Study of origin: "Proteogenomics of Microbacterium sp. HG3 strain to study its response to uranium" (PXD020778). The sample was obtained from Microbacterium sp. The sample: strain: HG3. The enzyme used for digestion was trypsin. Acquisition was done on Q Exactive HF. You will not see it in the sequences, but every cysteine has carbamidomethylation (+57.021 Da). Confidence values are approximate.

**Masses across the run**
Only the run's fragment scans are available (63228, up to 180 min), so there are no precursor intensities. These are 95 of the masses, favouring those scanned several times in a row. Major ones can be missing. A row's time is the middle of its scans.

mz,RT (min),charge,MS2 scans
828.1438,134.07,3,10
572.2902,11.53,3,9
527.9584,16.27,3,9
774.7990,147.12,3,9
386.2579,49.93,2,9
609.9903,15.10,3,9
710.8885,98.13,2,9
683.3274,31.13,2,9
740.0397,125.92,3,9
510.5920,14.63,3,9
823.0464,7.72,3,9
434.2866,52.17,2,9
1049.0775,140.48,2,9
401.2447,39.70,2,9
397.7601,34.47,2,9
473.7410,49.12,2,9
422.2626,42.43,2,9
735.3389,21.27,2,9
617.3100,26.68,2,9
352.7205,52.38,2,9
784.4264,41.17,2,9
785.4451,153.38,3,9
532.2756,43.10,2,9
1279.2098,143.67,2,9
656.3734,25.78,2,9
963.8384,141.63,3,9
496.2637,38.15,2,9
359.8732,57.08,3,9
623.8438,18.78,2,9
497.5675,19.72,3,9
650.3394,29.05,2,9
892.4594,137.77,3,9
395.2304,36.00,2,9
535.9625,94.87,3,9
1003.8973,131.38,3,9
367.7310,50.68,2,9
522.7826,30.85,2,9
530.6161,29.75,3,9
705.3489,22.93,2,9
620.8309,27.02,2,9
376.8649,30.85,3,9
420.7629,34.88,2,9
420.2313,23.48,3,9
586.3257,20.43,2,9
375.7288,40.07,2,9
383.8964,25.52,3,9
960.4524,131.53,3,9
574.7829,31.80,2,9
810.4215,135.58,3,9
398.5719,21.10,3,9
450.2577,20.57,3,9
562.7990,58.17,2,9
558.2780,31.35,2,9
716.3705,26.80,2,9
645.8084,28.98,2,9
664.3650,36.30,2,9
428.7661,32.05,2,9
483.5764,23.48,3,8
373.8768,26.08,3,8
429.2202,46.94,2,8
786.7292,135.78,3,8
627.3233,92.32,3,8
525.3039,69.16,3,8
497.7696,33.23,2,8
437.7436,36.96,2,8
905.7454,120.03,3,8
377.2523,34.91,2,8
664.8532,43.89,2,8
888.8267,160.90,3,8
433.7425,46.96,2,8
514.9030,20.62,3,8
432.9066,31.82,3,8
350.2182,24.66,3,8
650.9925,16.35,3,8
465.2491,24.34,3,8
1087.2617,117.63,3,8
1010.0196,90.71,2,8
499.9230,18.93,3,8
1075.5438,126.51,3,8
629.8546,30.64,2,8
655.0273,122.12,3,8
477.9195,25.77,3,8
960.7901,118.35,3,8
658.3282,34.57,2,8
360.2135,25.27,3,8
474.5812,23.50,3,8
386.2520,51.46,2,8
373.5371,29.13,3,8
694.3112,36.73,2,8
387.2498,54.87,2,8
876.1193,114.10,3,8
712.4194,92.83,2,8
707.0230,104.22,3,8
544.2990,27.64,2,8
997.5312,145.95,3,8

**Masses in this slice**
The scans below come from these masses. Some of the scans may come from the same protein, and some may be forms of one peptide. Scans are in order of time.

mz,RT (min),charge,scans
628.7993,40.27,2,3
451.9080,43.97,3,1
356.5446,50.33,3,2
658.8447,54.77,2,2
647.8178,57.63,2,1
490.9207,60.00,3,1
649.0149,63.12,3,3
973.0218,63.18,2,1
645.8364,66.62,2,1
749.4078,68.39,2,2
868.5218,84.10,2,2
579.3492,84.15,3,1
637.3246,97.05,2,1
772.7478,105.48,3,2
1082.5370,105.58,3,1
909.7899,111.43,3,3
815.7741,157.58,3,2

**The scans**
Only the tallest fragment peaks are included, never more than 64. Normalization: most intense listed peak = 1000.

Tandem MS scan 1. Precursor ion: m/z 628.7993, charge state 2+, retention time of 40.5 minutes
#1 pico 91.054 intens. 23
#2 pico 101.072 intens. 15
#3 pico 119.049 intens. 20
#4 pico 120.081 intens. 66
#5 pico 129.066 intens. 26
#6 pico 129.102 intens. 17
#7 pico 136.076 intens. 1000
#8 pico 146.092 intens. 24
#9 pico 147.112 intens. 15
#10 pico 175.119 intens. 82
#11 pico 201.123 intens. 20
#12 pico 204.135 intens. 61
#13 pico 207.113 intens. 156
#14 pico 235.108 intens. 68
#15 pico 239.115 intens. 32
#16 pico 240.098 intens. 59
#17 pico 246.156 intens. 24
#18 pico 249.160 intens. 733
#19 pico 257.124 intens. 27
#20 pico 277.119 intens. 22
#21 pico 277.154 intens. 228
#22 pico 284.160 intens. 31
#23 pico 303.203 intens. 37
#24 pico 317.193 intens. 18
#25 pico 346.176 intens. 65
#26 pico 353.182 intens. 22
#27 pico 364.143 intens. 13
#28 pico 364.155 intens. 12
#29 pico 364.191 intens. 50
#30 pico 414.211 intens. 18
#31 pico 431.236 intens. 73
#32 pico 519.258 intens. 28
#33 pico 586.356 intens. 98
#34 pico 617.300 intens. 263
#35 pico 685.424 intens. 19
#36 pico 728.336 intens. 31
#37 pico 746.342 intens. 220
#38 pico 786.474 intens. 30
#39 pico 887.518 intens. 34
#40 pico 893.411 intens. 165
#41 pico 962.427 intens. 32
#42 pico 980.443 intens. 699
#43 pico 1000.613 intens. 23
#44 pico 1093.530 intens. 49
Possible sequences:
  YLSFEGENAAR, 99%
Assigned peaks:
175.119: y1
246.156: y2
317.193: y3
431.236: y4
617.300: y6
746.342: y7
893.411: y8
980.443: y9
1093.530: y10
277.154: b2
414.211: y4-NH3
728.336: y7-H2O
962.427: y9-H2O
346.176: b3-H2O
249.160: a2
201.123: int LS
207.113: int SF-CO
235.108: int SF
257.124: int NAA
277.119: int FE
120.081: immonium F
136.076: immonium Y

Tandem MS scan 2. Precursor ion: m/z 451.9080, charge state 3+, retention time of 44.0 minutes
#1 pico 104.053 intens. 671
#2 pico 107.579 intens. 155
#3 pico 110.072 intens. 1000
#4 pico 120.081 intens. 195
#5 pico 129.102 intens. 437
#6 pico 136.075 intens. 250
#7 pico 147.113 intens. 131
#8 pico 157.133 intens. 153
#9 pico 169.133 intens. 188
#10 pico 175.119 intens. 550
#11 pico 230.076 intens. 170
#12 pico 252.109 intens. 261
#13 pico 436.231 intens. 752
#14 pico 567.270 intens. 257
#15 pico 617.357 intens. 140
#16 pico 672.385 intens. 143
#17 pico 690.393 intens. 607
Possible sequences:
  HNIAMPPTAFVR, 90%
Assigned peaks:
175.119: y1
690.393: y6
252.109: b2
436.231: b4
567.270: b5
672.385: y6-H2O
104.053: immonium M
110.072: immonium H
120.081: immonium F

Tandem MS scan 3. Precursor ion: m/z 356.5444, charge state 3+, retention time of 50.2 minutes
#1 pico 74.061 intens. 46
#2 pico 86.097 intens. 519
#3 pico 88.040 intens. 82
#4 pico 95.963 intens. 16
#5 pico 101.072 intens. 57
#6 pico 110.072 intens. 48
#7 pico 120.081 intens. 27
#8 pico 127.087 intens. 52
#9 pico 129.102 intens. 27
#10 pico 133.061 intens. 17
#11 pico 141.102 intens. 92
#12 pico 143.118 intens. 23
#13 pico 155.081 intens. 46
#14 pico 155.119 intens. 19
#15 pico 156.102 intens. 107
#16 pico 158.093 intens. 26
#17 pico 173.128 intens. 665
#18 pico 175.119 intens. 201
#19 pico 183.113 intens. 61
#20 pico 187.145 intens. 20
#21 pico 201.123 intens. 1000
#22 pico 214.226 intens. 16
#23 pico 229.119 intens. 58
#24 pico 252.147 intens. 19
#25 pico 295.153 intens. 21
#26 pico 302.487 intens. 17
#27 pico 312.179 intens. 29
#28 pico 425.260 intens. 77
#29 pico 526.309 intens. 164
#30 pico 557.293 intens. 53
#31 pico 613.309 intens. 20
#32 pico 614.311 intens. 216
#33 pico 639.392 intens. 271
Possible sequences:
  DITVLTLHR, 99%
Assigned peaks:
175.119: y1
312.179: y2
425.260: y3
526.309: y4
639.392: y5
229.119: b2
158.093: y1-NH3
295.153: y2-NH3
88.040: a1
201.123: a2
74.061: immonium T
86.097: immonium L/I
110.072: immonium H

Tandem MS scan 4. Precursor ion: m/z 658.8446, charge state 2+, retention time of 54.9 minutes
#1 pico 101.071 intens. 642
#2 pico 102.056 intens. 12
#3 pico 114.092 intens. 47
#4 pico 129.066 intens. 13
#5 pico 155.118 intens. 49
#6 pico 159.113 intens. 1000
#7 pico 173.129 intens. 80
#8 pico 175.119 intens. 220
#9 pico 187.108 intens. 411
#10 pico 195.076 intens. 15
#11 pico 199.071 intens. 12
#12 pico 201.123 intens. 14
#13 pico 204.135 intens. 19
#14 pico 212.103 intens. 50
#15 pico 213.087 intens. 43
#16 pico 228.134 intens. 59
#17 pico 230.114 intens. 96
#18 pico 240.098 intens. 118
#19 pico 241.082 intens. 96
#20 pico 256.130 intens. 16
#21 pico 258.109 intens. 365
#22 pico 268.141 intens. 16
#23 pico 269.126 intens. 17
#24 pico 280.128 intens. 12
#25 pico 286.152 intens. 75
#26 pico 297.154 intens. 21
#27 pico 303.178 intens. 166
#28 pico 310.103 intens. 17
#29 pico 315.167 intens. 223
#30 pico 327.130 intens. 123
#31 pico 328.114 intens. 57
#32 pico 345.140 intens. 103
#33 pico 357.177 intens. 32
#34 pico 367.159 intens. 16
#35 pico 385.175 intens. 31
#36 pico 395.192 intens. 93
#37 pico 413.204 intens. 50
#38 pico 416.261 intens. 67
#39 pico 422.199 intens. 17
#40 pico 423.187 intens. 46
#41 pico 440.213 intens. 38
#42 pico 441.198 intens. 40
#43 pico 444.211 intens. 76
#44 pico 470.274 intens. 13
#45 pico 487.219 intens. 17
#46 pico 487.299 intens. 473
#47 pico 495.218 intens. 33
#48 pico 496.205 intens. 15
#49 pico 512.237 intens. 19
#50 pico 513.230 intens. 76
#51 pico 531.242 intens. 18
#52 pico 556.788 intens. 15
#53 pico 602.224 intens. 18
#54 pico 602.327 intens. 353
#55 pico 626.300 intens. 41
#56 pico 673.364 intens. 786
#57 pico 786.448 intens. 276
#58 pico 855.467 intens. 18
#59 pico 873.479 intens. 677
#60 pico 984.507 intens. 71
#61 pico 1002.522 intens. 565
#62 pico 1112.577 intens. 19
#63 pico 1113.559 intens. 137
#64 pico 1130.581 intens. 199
Possible sequences:
  SVQESIADAIQR, 99%
Assigned peaks:
175.119: y1
303.178: y2
416.261: y3
487.299: y4
602.327: y5
673.364: y6
786.448: y7
873.479: y8
1002.522: y9
1130.581: y10
187.108: b2
315.167: b3
444.211: b4
531.242: b5
286.152: y2-NH3
470.274: y4-NH3
855.467: y8-H2O
984.507: y9-H2O
1112.577: y10-H2O
1113.559: y10-NH3
556.788: y10-H2O++
297.154: b3-H2O
513.230: b5-H2O
159.113: a2
173.129: int SI-CO
201.123: int SI
228.134: int VQ
230.114: int QE-CO
240.098: int QE-H2O
258.109: int QE
327.130: int QES-H2O
345.140: int QES
357.177: int VQE
101.071: immonium Q
102.056: immonium E

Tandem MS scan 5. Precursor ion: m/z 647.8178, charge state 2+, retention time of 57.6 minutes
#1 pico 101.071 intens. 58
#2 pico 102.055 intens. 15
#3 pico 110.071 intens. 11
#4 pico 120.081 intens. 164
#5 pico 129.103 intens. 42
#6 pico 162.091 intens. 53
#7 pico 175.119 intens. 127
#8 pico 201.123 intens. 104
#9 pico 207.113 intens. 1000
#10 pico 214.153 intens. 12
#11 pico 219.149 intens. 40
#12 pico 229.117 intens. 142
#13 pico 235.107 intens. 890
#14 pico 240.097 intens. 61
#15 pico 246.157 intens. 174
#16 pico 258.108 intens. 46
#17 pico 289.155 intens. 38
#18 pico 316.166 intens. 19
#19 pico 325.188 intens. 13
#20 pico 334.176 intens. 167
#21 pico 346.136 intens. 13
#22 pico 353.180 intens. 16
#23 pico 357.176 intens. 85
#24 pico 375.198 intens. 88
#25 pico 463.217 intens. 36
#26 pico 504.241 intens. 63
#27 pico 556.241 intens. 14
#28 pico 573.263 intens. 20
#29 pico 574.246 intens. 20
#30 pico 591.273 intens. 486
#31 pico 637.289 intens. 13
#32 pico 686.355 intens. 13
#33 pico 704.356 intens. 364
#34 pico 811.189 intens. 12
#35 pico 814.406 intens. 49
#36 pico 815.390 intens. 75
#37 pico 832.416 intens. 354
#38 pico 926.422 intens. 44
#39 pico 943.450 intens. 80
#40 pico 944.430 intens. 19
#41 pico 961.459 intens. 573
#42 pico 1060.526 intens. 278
Possible sequences:
  SFVEQLSEEAR, 99%
Assigned peaks:
175.119: y1
246.157: y2
375.198: y3
504.241: y4
832.416: y7
961.459: y8
1060.526: y9
235.107: b2
334.176: b3
463.217: b4
591.273: b5
704.356: b6
814.406: y7-H2O
815.390: y7-NH3
943.450: y8-H2O
944.430: y8-NH3
316.166: b3-H2O
573.263: b5-H2O
574.246: b5-NH3
686.355: b6-H2O
207.113: a2
201.123: int LS
229.117: int VE
240.097: int EQ-H2O
258.108: int EQ
357.176: int VEQ
101.071: immonium Q
102.055: immonium E
120.081: immonium F

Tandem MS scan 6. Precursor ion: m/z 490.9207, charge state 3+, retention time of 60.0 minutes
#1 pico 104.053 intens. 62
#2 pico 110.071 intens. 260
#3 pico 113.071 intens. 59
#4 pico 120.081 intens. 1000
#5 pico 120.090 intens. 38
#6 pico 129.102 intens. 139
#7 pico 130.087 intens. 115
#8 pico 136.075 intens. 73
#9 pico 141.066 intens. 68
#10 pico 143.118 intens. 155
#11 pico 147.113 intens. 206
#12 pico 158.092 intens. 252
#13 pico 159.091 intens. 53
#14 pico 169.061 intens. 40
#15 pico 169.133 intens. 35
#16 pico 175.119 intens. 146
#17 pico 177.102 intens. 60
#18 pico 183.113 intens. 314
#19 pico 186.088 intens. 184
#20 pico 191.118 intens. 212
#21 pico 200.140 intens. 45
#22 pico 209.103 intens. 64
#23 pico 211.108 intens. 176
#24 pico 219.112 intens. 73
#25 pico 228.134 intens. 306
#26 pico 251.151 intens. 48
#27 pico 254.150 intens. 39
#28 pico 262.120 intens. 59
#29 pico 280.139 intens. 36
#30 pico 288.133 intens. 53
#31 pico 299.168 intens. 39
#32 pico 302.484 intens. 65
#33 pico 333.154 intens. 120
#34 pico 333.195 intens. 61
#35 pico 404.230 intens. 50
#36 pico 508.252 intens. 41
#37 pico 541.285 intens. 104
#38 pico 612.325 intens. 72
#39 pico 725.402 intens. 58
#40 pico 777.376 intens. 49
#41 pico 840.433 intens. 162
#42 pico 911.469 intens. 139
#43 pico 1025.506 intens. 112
Possible sequences:
  LNAFNADLAHAWK, 99%
Assigned peaks:
147.113: y1
333.195: y2
404.230: y3
541.285: y4
612.325: y5
725.402: y6
840.433: y7
911.469: y8
1025.506: y9
228.134: b2
299.168: b3
129.102: y1-H2O
130.087: y1-NH3
211.108: b2-NH3
200.140: a2
158.092: int NA-CO
186.088: int NA
191.118: int AF-CO
209.103: int AH
219.112: int AF
262.120: int FN
280.139: int AHA
333.154: int NAF
110.071: immonium H
120.081: immonium F
159.091: immonium W

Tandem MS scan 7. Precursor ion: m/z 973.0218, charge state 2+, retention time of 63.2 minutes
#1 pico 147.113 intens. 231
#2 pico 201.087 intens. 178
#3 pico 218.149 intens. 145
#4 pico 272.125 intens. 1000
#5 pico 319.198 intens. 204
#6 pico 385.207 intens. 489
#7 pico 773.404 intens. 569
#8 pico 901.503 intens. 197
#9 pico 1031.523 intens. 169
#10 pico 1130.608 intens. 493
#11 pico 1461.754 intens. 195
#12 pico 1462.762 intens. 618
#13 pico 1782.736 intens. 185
Possible sequences:
  EAALVANFVEKPDLETAK, 99%
Assigned peaks:
147.113: y1
218.149: y2
319.198: y3
773.404: y7
901.503: y8
1461.754: y13
201.087: b2
272.125: b3
385.207: b4

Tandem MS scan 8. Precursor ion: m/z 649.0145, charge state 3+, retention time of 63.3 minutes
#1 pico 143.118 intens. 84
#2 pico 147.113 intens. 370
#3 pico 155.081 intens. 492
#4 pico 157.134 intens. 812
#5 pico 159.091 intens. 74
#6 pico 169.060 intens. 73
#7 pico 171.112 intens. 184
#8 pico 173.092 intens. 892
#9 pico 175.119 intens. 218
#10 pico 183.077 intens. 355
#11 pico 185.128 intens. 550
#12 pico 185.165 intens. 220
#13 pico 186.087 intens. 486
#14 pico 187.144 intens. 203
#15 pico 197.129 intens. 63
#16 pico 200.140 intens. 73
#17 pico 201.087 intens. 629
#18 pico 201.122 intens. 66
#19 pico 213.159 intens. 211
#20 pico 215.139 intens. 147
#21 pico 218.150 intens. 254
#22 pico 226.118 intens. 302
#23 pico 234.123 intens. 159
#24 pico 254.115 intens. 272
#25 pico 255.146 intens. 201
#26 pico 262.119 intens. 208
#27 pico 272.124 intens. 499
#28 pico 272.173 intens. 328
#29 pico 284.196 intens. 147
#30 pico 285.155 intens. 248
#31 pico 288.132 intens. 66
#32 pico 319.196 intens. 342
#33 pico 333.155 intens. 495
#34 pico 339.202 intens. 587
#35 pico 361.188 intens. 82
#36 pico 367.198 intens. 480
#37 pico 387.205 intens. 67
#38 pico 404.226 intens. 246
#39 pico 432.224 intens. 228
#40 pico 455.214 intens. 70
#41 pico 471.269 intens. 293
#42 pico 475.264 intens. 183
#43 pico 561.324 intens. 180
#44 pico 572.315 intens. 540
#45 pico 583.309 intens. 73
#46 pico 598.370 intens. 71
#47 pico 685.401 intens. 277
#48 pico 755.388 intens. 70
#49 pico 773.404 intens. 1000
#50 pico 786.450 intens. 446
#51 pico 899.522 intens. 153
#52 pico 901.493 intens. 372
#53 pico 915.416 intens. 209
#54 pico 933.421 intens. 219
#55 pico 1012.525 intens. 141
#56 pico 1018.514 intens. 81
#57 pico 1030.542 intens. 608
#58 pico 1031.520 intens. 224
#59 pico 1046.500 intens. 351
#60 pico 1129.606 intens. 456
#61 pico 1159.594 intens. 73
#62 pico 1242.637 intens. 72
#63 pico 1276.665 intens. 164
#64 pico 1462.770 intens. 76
The same neutral mass as scan 7, in a different charge state and at about the same time. The peaks in common include scan 7's b2, b3, y1, y2, y3, y7 and y8.
Possible sequences:
  EAALVANFVEKPDLETAK, 99%
Assigned peaks:
147.113: y1
218.150: y2
319.196: y3
561.324: y5
773.404: y7
387.205: y7++
901.493: y8
1030.542: y9
1129.606: y10
201.087: b2
272.124: b3
200.140: y2-H2O
201.122: y2-NH3
755.388: y7-H2O
1012.525: y9-H2O
183.077: b2-H2O
254.115: b3-H2O
367.198: b4-H2O
173.092: a2
143.118: int VA-CO
157.134: int AL-CO
171.112: int VA
185.128: int AL
185.165: int LV-CO
186.087: int AN
213.159: int LV
234.123: int NF-CO
262.119: int NF
284.196: int ALV
285.155: int VAN
333.155: int ANF
361.188: int NFV
432.224: int VANF
455.214: int PDLE
Apparently also in the isolation window: FACRPEATLLTLTAQPR, charge 3, m/z 649.01; its peaks: y1 175.119, y2 272.173, y4 471.269, y5 572.315, y6 685.401, y7 786.450, b8 933.421, b10 1159.594

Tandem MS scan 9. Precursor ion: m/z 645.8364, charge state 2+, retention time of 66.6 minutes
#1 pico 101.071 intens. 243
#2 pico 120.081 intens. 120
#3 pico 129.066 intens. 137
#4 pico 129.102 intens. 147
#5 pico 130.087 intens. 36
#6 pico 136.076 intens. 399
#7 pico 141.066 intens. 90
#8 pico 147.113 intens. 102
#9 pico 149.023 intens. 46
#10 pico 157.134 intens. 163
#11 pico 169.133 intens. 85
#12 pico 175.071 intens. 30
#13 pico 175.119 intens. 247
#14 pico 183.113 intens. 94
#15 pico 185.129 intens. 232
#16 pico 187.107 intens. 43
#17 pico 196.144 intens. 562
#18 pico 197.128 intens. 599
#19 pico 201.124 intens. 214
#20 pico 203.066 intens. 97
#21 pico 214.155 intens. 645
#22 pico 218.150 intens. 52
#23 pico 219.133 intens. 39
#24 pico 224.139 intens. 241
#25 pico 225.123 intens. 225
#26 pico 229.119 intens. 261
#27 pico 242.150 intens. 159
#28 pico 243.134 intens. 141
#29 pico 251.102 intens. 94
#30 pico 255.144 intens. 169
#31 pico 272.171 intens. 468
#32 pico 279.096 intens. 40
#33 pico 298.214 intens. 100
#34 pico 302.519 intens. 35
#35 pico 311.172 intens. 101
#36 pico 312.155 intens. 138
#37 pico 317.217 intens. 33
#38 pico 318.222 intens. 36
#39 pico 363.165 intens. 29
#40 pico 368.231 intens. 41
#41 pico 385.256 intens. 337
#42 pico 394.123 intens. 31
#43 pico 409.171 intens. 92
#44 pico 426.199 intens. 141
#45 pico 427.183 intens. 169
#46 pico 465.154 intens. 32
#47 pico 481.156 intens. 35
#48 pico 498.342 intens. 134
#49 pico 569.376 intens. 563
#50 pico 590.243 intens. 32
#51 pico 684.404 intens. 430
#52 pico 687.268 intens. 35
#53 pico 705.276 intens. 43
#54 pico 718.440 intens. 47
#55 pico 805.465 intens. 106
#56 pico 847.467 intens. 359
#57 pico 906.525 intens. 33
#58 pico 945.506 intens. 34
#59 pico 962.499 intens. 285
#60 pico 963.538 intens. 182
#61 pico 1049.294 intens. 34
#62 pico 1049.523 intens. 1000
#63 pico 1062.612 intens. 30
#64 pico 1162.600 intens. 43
Possible sequences:
  QLSDYDAILPR, 99%
Assigned peaks:
175.119: y1
272.171: y2
385.256: y3
498.342: y4
569.376: y5
684.404: y6
847.467: y7
962.499: y8
1049.523: y9
1162.600: y10
242.150: b2
255.144: y2-NH3
368.231: y3-NH3
224.139: b2-H2O
225.123: b2-NH3
311.172: b3-H2O
312.155: b3-NH3
426.199: b4-H2O
427.183: b4-NH3
590.243: b5-NH3
705.276: b6-NH3
101.071: a1
214.155: a2
157.134: int AI-CO
175.071: int SD-CO
183.113: int LS-H2O
185.129: int AI
201.124: int LS
203.066: int SD
251.102: int DY-CO
279.096: int DY
298.214: int AIL
394.123: int DYD
481.156: int SDYD
136.076: immonium Y

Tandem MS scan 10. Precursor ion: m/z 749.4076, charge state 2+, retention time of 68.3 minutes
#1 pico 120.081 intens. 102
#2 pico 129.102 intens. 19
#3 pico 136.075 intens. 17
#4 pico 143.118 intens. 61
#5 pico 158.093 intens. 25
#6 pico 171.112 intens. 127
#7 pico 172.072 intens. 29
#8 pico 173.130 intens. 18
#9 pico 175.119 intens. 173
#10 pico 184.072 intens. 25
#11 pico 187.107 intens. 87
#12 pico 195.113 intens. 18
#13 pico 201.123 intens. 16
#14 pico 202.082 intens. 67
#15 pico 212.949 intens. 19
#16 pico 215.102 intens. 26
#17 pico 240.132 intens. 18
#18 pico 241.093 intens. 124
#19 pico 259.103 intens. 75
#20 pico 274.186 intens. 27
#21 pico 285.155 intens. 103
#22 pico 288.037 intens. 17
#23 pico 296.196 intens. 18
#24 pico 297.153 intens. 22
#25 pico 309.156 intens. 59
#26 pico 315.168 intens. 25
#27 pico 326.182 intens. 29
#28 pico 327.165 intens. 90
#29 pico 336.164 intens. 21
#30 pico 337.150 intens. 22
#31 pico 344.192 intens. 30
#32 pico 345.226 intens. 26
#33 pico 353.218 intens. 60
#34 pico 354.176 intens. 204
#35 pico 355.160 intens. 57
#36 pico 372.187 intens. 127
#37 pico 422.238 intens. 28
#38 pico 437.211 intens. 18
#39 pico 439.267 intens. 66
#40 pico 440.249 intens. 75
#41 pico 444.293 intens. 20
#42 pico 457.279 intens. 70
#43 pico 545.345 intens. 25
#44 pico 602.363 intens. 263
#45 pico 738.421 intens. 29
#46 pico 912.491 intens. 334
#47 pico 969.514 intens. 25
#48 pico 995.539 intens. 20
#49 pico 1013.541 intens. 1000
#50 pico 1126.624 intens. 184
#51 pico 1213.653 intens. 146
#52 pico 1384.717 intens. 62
Possible sequences:
  IGNSITYFGTAVVR, 99%
Assigned peaks:
175.119: y1
274.186: y2
444.293: y4
545.345: y5
602.363: y6
912.491: y8
1013.541: y9
1126.624: y10
1213.653: y11
1384.717: y13
171.112: b2
285.155: b3
372.187: b4
158.093: y1-NH3
995.539: y9-H2O
354.176: b4-H2O
355.160: b4-NH3
143.118: a2
344.192: a4
172.072: int GN
173.130: int SI-CO
184.072: int NS-H2O
201.123: int SI
202.082: int NS
241.093: int GNS-H2O
259.103: int GNS
297.153: int NSI-H2O
315.168: int NSI
120.081: immonium F
136.075: immonium Y

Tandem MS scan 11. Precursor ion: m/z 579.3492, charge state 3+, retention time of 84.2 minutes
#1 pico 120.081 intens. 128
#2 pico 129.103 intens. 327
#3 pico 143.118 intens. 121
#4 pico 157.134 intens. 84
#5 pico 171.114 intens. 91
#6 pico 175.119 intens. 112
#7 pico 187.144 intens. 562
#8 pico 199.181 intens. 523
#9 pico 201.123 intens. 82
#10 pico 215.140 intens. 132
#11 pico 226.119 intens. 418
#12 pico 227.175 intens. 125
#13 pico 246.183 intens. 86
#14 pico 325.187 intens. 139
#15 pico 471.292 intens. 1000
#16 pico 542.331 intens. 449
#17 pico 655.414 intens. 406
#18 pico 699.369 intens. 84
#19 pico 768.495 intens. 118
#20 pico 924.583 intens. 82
Possible sequences:
  LLEGTQGIGVILAPQVK, 99%
Assigned peaks:
246.183: y2
471.292: y4
542.331: y5
655.414: y6
768.495: y7
924.583: y9
227.175: b2
699.369: b7
129.103: y1-H2O
199.181: a2
143.118: int GI-CO
171.114: int GI
226.119: int PQ
325.187: int PQV

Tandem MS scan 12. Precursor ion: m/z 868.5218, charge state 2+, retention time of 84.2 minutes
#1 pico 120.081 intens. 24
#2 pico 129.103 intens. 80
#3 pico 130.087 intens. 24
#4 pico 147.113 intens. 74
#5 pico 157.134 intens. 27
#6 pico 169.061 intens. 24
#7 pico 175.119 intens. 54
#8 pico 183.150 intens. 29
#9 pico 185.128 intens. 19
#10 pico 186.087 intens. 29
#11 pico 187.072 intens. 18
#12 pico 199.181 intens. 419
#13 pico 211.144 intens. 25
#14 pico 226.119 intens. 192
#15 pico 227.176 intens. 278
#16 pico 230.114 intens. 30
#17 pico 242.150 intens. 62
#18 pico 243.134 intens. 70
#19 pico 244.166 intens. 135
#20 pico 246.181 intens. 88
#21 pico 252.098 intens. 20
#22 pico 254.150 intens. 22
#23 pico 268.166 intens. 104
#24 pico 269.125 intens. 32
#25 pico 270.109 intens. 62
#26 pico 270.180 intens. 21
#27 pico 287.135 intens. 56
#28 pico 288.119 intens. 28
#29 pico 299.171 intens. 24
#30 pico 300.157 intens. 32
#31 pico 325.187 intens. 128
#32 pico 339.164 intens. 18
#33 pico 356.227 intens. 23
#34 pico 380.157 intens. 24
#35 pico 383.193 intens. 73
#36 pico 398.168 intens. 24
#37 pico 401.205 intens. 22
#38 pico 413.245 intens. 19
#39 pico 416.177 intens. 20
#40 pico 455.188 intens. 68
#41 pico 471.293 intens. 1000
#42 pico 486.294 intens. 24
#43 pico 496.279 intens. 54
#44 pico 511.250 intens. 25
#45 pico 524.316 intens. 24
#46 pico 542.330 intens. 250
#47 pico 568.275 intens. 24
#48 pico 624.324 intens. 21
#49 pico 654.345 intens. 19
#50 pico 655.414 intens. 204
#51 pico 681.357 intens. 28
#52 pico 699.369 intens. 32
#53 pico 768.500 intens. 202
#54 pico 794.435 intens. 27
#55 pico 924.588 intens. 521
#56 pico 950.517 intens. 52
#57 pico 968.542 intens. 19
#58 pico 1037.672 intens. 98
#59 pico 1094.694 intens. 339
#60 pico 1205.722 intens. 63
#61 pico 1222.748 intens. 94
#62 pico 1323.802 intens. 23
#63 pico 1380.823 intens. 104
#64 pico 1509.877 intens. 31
Same neutral mass as scan 11, in a different charge state and at about the same time. The peaks in common include scan 11's b2, b7, y2, y4, y5, y6, y7 and y9.
Possible sequences:
  LLEGTQGIGVILAPQVK, 99%
Assigned peaks:
147.113: y1
246.181: y2
471.293: y4
542.330: y5
655.414: y6
768.500: y7
924.588: y9
1037.672: y10
1094.694: y11
1222.748: y12
1323.802: y13
1380.823: y14
1509.877: y15
227.176: b2
699.369: b7
968.542: b10
129.103: y1-H2O
130.087: y1-NH3
356.227: y3-H2O
1205.722: y12-NH3
496.279: b5-H2O
681.357: b7-H2O
794.435: b8-H2O
199.181: a2
157.134: int LA-CO
169.061: int EG-H2O
185.128: int LA
186.087: int QG
187.072: int EG
226.119: int PQ
230.114: int TQ
243.134: int LE
269.125: int GTQ-H2O
270.109: int EGT-H2O
270.180: int IGV
287.135: int GTQ
288.119: int EGT
299.171: int QGI
300.157: int LEG
325.187: int PQV
401.205: int LEGT
416.177: int EGTQ

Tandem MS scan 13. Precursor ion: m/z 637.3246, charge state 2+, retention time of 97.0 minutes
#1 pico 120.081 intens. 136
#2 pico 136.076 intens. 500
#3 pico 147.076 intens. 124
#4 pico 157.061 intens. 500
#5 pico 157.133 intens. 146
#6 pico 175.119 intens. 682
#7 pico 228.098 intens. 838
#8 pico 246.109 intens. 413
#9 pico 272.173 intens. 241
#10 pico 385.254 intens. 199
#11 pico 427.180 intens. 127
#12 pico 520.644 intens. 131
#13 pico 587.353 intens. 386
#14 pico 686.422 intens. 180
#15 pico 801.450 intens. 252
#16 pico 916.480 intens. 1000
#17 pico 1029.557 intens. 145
Relative to scan 9, the neutral mass is about 17.02 Da lighter. Recurring here: that scan's y1, y2 and y3.
Possible sequences:
  (pyro)-QLSDYDAILPR, 90%
Assigned peaks:
175.119: y1
272.173: y2
385.254: y3
427.180: b4
136.076: immonium Y
Apparently also in the isolation window: SSALDDVLDAIR, charge 2, m/z 637.83; its peaks: b3 246.109, y5 587.353, y6 686.422, y7 801.450, y9 1029.557

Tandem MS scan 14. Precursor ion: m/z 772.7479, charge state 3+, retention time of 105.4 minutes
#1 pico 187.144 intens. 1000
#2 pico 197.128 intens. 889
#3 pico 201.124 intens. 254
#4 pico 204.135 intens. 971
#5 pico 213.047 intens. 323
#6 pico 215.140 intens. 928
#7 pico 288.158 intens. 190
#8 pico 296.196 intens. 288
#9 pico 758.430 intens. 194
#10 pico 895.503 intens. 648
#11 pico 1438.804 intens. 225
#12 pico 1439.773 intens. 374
Possible sequences:
  LTVSTGYGVAELMVHGAVDLVGK, 60%
Assigned peaks:
204.135: y2
758.430: y8
895.503: y9
215.140: b2
197.128: b2-H2O
296.196: b3-H2O
187.144: a2
201.124: int TV
288.158: int TVS

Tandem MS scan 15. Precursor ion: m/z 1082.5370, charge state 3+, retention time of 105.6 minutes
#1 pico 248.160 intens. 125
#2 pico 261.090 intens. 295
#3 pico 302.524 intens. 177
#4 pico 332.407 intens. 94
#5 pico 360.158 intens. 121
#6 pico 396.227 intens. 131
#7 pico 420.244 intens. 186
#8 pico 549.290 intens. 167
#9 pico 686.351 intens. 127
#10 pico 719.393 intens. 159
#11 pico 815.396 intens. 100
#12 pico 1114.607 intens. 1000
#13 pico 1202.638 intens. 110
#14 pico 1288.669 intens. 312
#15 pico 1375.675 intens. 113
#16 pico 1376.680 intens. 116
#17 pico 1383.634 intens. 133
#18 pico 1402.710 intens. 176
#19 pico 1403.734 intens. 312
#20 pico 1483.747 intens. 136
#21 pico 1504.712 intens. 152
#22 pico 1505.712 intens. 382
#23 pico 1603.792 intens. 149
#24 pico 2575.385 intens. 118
Possible sequences:
  VAGVDMLEGDDGPLVM(ox)EVNSSPGLQGIETATK, 90%
Assigned peaks:
248.160: y2
420.244: y4
549.290: y5
719.393: y7
1114.607: y11
1288.669: y13
1402.710: y14
686.351: b7
815.396: b8
360.158: int DML

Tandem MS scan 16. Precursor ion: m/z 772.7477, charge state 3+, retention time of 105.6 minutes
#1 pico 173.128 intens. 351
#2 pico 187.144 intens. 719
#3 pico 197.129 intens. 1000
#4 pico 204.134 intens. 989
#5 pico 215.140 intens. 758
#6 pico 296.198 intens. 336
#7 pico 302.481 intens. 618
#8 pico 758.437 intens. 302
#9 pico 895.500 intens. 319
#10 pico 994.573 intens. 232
Possible sequences:
  LTVSTGYGVAELMVHGAVDLVGK, 60%
Assigned peaks:
204.134: y2
758.437: y8
895.500: y9
994.573: y10
215.140: b2
197.129: b2-H2O
296.198: b3-H2O
187.144: a2

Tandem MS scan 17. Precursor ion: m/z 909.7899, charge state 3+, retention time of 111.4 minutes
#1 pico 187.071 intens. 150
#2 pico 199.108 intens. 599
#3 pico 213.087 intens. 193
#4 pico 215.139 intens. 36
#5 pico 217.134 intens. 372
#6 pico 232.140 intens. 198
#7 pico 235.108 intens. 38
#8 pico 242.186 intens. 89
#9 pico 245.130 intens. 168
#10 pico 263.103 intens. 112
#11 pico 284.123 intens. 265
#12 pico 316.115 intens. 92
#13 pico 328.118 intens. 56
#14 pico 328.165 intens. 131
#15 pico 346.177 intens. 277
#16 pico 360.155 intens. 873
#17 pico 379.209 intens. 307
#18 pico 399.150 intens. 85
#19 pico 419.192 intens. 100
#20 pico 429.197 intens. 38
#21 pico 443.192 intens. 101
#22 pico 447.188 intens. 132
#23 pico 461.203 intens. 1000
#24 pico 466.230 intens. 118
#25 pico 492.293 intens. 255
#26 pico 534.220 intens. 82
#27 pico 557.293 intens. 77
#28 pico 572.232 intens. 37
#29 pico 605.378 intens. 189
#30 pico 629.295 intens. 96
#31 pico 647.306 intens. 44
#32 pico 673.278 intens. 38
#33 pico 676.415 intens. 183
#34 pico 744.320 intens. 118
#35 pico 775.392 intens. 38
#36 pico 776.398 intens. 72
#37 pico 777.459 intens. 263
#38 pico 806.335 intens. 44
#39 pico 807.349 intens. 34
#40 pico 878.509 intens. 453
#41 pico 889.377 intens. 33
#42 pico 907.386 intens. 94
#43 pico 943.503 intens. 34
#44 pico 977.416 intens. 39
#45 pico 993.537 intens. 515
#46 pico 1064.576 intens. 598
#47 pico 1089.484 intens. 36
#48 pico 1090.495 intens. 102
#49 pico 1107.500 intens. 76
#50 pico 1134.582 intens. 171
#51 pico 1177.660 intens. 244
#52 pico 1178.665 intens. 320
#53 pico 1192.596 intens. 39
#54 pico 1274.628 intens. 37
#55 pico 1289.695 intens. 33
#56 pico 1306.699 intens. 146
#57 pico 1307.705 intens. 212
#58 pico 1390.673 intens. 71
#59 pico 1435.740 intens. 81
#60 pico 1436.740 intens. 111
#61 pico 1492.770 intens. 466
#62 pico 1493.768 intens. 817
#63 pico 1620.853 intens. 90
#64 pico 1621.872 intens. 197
Possible sequences:
  TPFDPDAYSLKGEELADTTALLFGR, 99%
Assigned peaks:
232.140: y2
379.209: y3
492.293: y4
605.378: y5
676.415: y6
777.459: y7
878.509: y8
993.537: y9
1064.576: y10
1177.660: y11
1306.699: y12
1435.740: y13
1492.770: y14
1620.853: y15
199.108: b2
346.177: b3
461.203: b4
673.278: b6
744.320: b7
907.386: b8
1107.500: b10
328.165: b3-H2O
443.192: b4-H2O
889.377: b8-H2O
1089.484: b10-H2O
187.071: int DA
213.087: int DP
217.134: int PF-CO
235.108: int AY
242.186: int LK
245.130: int PF
263.103: int FD
284.123: int PDA
316.115: int GEE
360.155: int PFD
399.150: int DPDA
429.197: int GEEL
447.188: int PDAY
534.220: int PDAYS
572.232: int PFDPD
647.306: int PDAYSL
1178.665: y11 iso1
1307.705: y12 iso1
1436.740: y13 iso1
1493.768: y14 iso1

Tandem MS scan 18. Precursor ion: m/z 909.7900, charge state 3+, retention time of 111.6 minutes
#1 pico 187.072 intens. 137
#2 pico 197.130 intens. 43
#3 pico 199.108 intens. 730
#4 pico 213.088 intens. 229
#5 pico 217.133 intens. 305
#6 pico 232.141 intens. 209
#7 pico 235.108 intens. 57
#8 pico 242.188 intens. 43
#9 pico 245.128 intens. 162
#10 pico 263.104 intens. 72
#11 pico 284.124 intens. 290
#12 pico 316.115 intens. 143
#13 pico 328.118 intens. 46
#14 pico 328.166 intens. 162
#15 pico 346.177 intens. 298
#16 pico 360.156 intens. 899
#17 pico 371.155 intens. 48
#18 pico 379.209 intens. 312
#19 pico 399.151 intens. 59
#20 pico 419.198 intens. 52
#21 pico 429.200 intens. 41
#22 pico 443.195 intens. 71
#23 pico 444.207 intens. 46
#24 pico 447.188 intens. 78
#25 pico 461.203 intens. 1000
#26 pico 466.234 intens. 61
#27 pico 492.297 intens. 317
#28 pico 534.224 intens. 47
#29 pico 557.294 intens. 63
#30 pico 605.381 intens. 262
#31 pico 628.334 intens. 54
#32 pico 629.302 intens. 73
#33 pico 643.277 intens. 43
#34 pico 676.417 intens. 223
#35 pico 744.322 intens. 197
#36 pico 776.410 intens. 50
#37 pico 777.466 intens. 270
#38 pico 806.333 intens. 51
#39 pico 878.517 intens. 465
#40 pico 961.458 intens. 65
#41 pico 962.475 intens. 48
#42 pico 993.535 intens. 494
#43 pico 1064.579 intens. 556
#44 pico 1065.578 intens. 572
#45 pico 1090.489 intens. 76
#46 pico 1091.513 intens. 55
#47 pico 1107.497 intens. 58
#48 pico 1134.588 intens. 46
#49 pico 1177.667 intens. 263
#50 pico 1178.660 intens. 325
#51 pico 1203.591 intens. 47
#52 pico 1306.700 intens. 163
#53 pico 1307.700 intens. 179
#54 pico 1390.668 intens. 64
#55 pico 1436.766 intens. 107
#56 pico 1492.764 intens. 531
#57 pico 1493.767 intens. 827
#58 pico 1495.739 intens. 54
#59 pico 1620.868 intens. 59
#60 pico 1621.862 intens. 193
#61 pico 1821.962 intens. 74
Same precursor as scan 17 and at about the same time. The peaks in common include scan 17's y7, y8, y9, y10, y11, y12, y14 and y15.
Possible sequences:
  TPFDPDAYSLKGEELADTTALLFGR, 99%
Assigned peaks:
232.141: y2
379.209: y3
492.297: y4
605.381: y5
676.417: y6
777.466: y7
878.517: y8
993.535: y9
1064.579: y10
1177.667: y11
1306.700: y12
1492.764: y14
1620.868: y15
199.108: b2
346.177: b3
461.203: b4
744.322: b7
1107.497: b10
328.166: b3-H2O
443.195: b4-H2O
187.072: int DA
213.088: int DP
217.133: int PF-CO
235.108: int AY
242.188: int LK
245.128: int PF
263.104: int FD
284.124: int PDA
316.115: int GEE
360.156: int PFD
399.151: int DPDA
429.200: int GEEL
444.207: int KGEE
447.188: int PDAY
534.224: int PDAYS
643.277: int PFDPDA
1065.578: y10 iso1
1307.700: y12 iso1
1493.767: y14 iso1

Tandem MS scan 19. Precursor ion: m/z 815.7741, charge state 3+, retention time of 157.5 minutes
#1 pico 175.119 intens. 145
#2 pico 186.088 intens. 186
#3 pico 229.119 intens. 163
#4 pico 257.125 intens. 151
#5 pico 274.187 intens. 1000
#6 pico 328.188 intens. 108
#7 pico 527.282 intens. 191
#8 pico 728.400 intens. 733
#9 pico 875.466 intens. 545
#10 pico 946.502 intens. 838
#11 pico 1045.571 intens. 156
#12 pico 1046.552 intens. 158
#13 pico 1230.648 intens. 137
Possible sequences:
  LDVAGAIIDYIAGQVAFPEIDVR, 90%
Assigned peaks:
175.119: y1
274.187: y2
728.400: y6
875.466: y7
946.502: y8
1045.571: y9
1230.648: y11
229.119: b2
328.188: b3
527.282: b6
186.088: int GQ
257.125: int AGQ

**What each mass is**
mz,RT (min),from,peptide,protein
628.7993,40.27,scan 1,YLSFEGENAAR,-
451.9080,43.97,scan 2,HNIAMPPTAFVR,RimK family alpha-L-glutamate ligase (A0ACD4BB04)
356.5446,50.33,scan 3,DITVLTLHR,RimK family alpha-L-glutamate ligase (A0ACD4BB04)
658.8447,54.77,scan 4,SVQESIADAIQR,-
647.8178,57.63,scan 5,SFVEQLSEEAR,Enoyl-CoA hydratase/isomerase family protein (A0AAJ6AQ29)
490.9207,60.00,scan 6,LNAFNADLAHAWK,Enoyl-CoA hydratase/isomerase family protein (A0AAJ6AQ29)
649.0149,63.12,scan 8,EAALVANFVEKPDLETAK,-
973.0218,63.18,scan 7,EAALVANFVEKPDLETAK,-
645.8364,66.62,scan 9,QLSDYDAILPR,RimK family alpha-L-glutamate ligase (A0ACD4BB04)
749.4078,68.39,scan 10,IGNSITYFGTAVVR,RimK family alpha-L-glutamate ligase (A0ACD4BB04)
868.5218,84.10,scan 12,LLEGTQGIGVILAPQVK,RimK family alpha-L-glutamate ligase (A0ACD4BB04)
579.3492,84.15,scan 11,LLEGTQGIGVILAPQVK,RimK family alpha-L-glutamate ligase (A0ACD4BB04)
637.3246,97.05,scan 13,(pyro)-QLSDYDAILPR,RimK family alpha-L-glutamate ligase (A0ACD4BB04)
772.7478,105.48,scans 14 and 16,LTVSTGYGVAELMVHGAVDLVGK (uncertain),"RimK family alpha-L-glutamate ligase (A0ACD4BB04), if the peptide is right"
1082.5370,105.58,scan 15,VAGVDMLEGDDGPLVM(ox)EVNSSPGLQGIETATK,RimK family alpha-L-glutamate ligase (A0ACD4BB04)
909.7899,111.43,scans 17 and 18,TPFDPDAYSLKGEELADTTALLFGR,-
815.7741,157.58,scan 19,LDVAGAIIDYIAGQVAFPEIDVR,RimK family alpha-L-glutamate ligase (A0ACD4BB04)

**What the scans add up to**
- Scans 2, 3, 9, 10, 11, 12, 13, 15 and 19: 7 peptides of RimK family alpha-L-glutamate ligase (NMQ05_08345, A0ACD4BB04, Microbacterium maritypicum). These scans cover residues 54-78, 110-121, 142-158, 244-298 and 334-342 of its 395 residues. Scans 14 and 16 may belong here too.
- Scans 5 and 6: 2 peptides of Enoyl-CoA hydratase/isomerase family protein (PWF71_04075, A0AAJ6AQ29, Microbacterium maritypicum). These scans cover residues 24-36 and 229-239 of its 266 residues.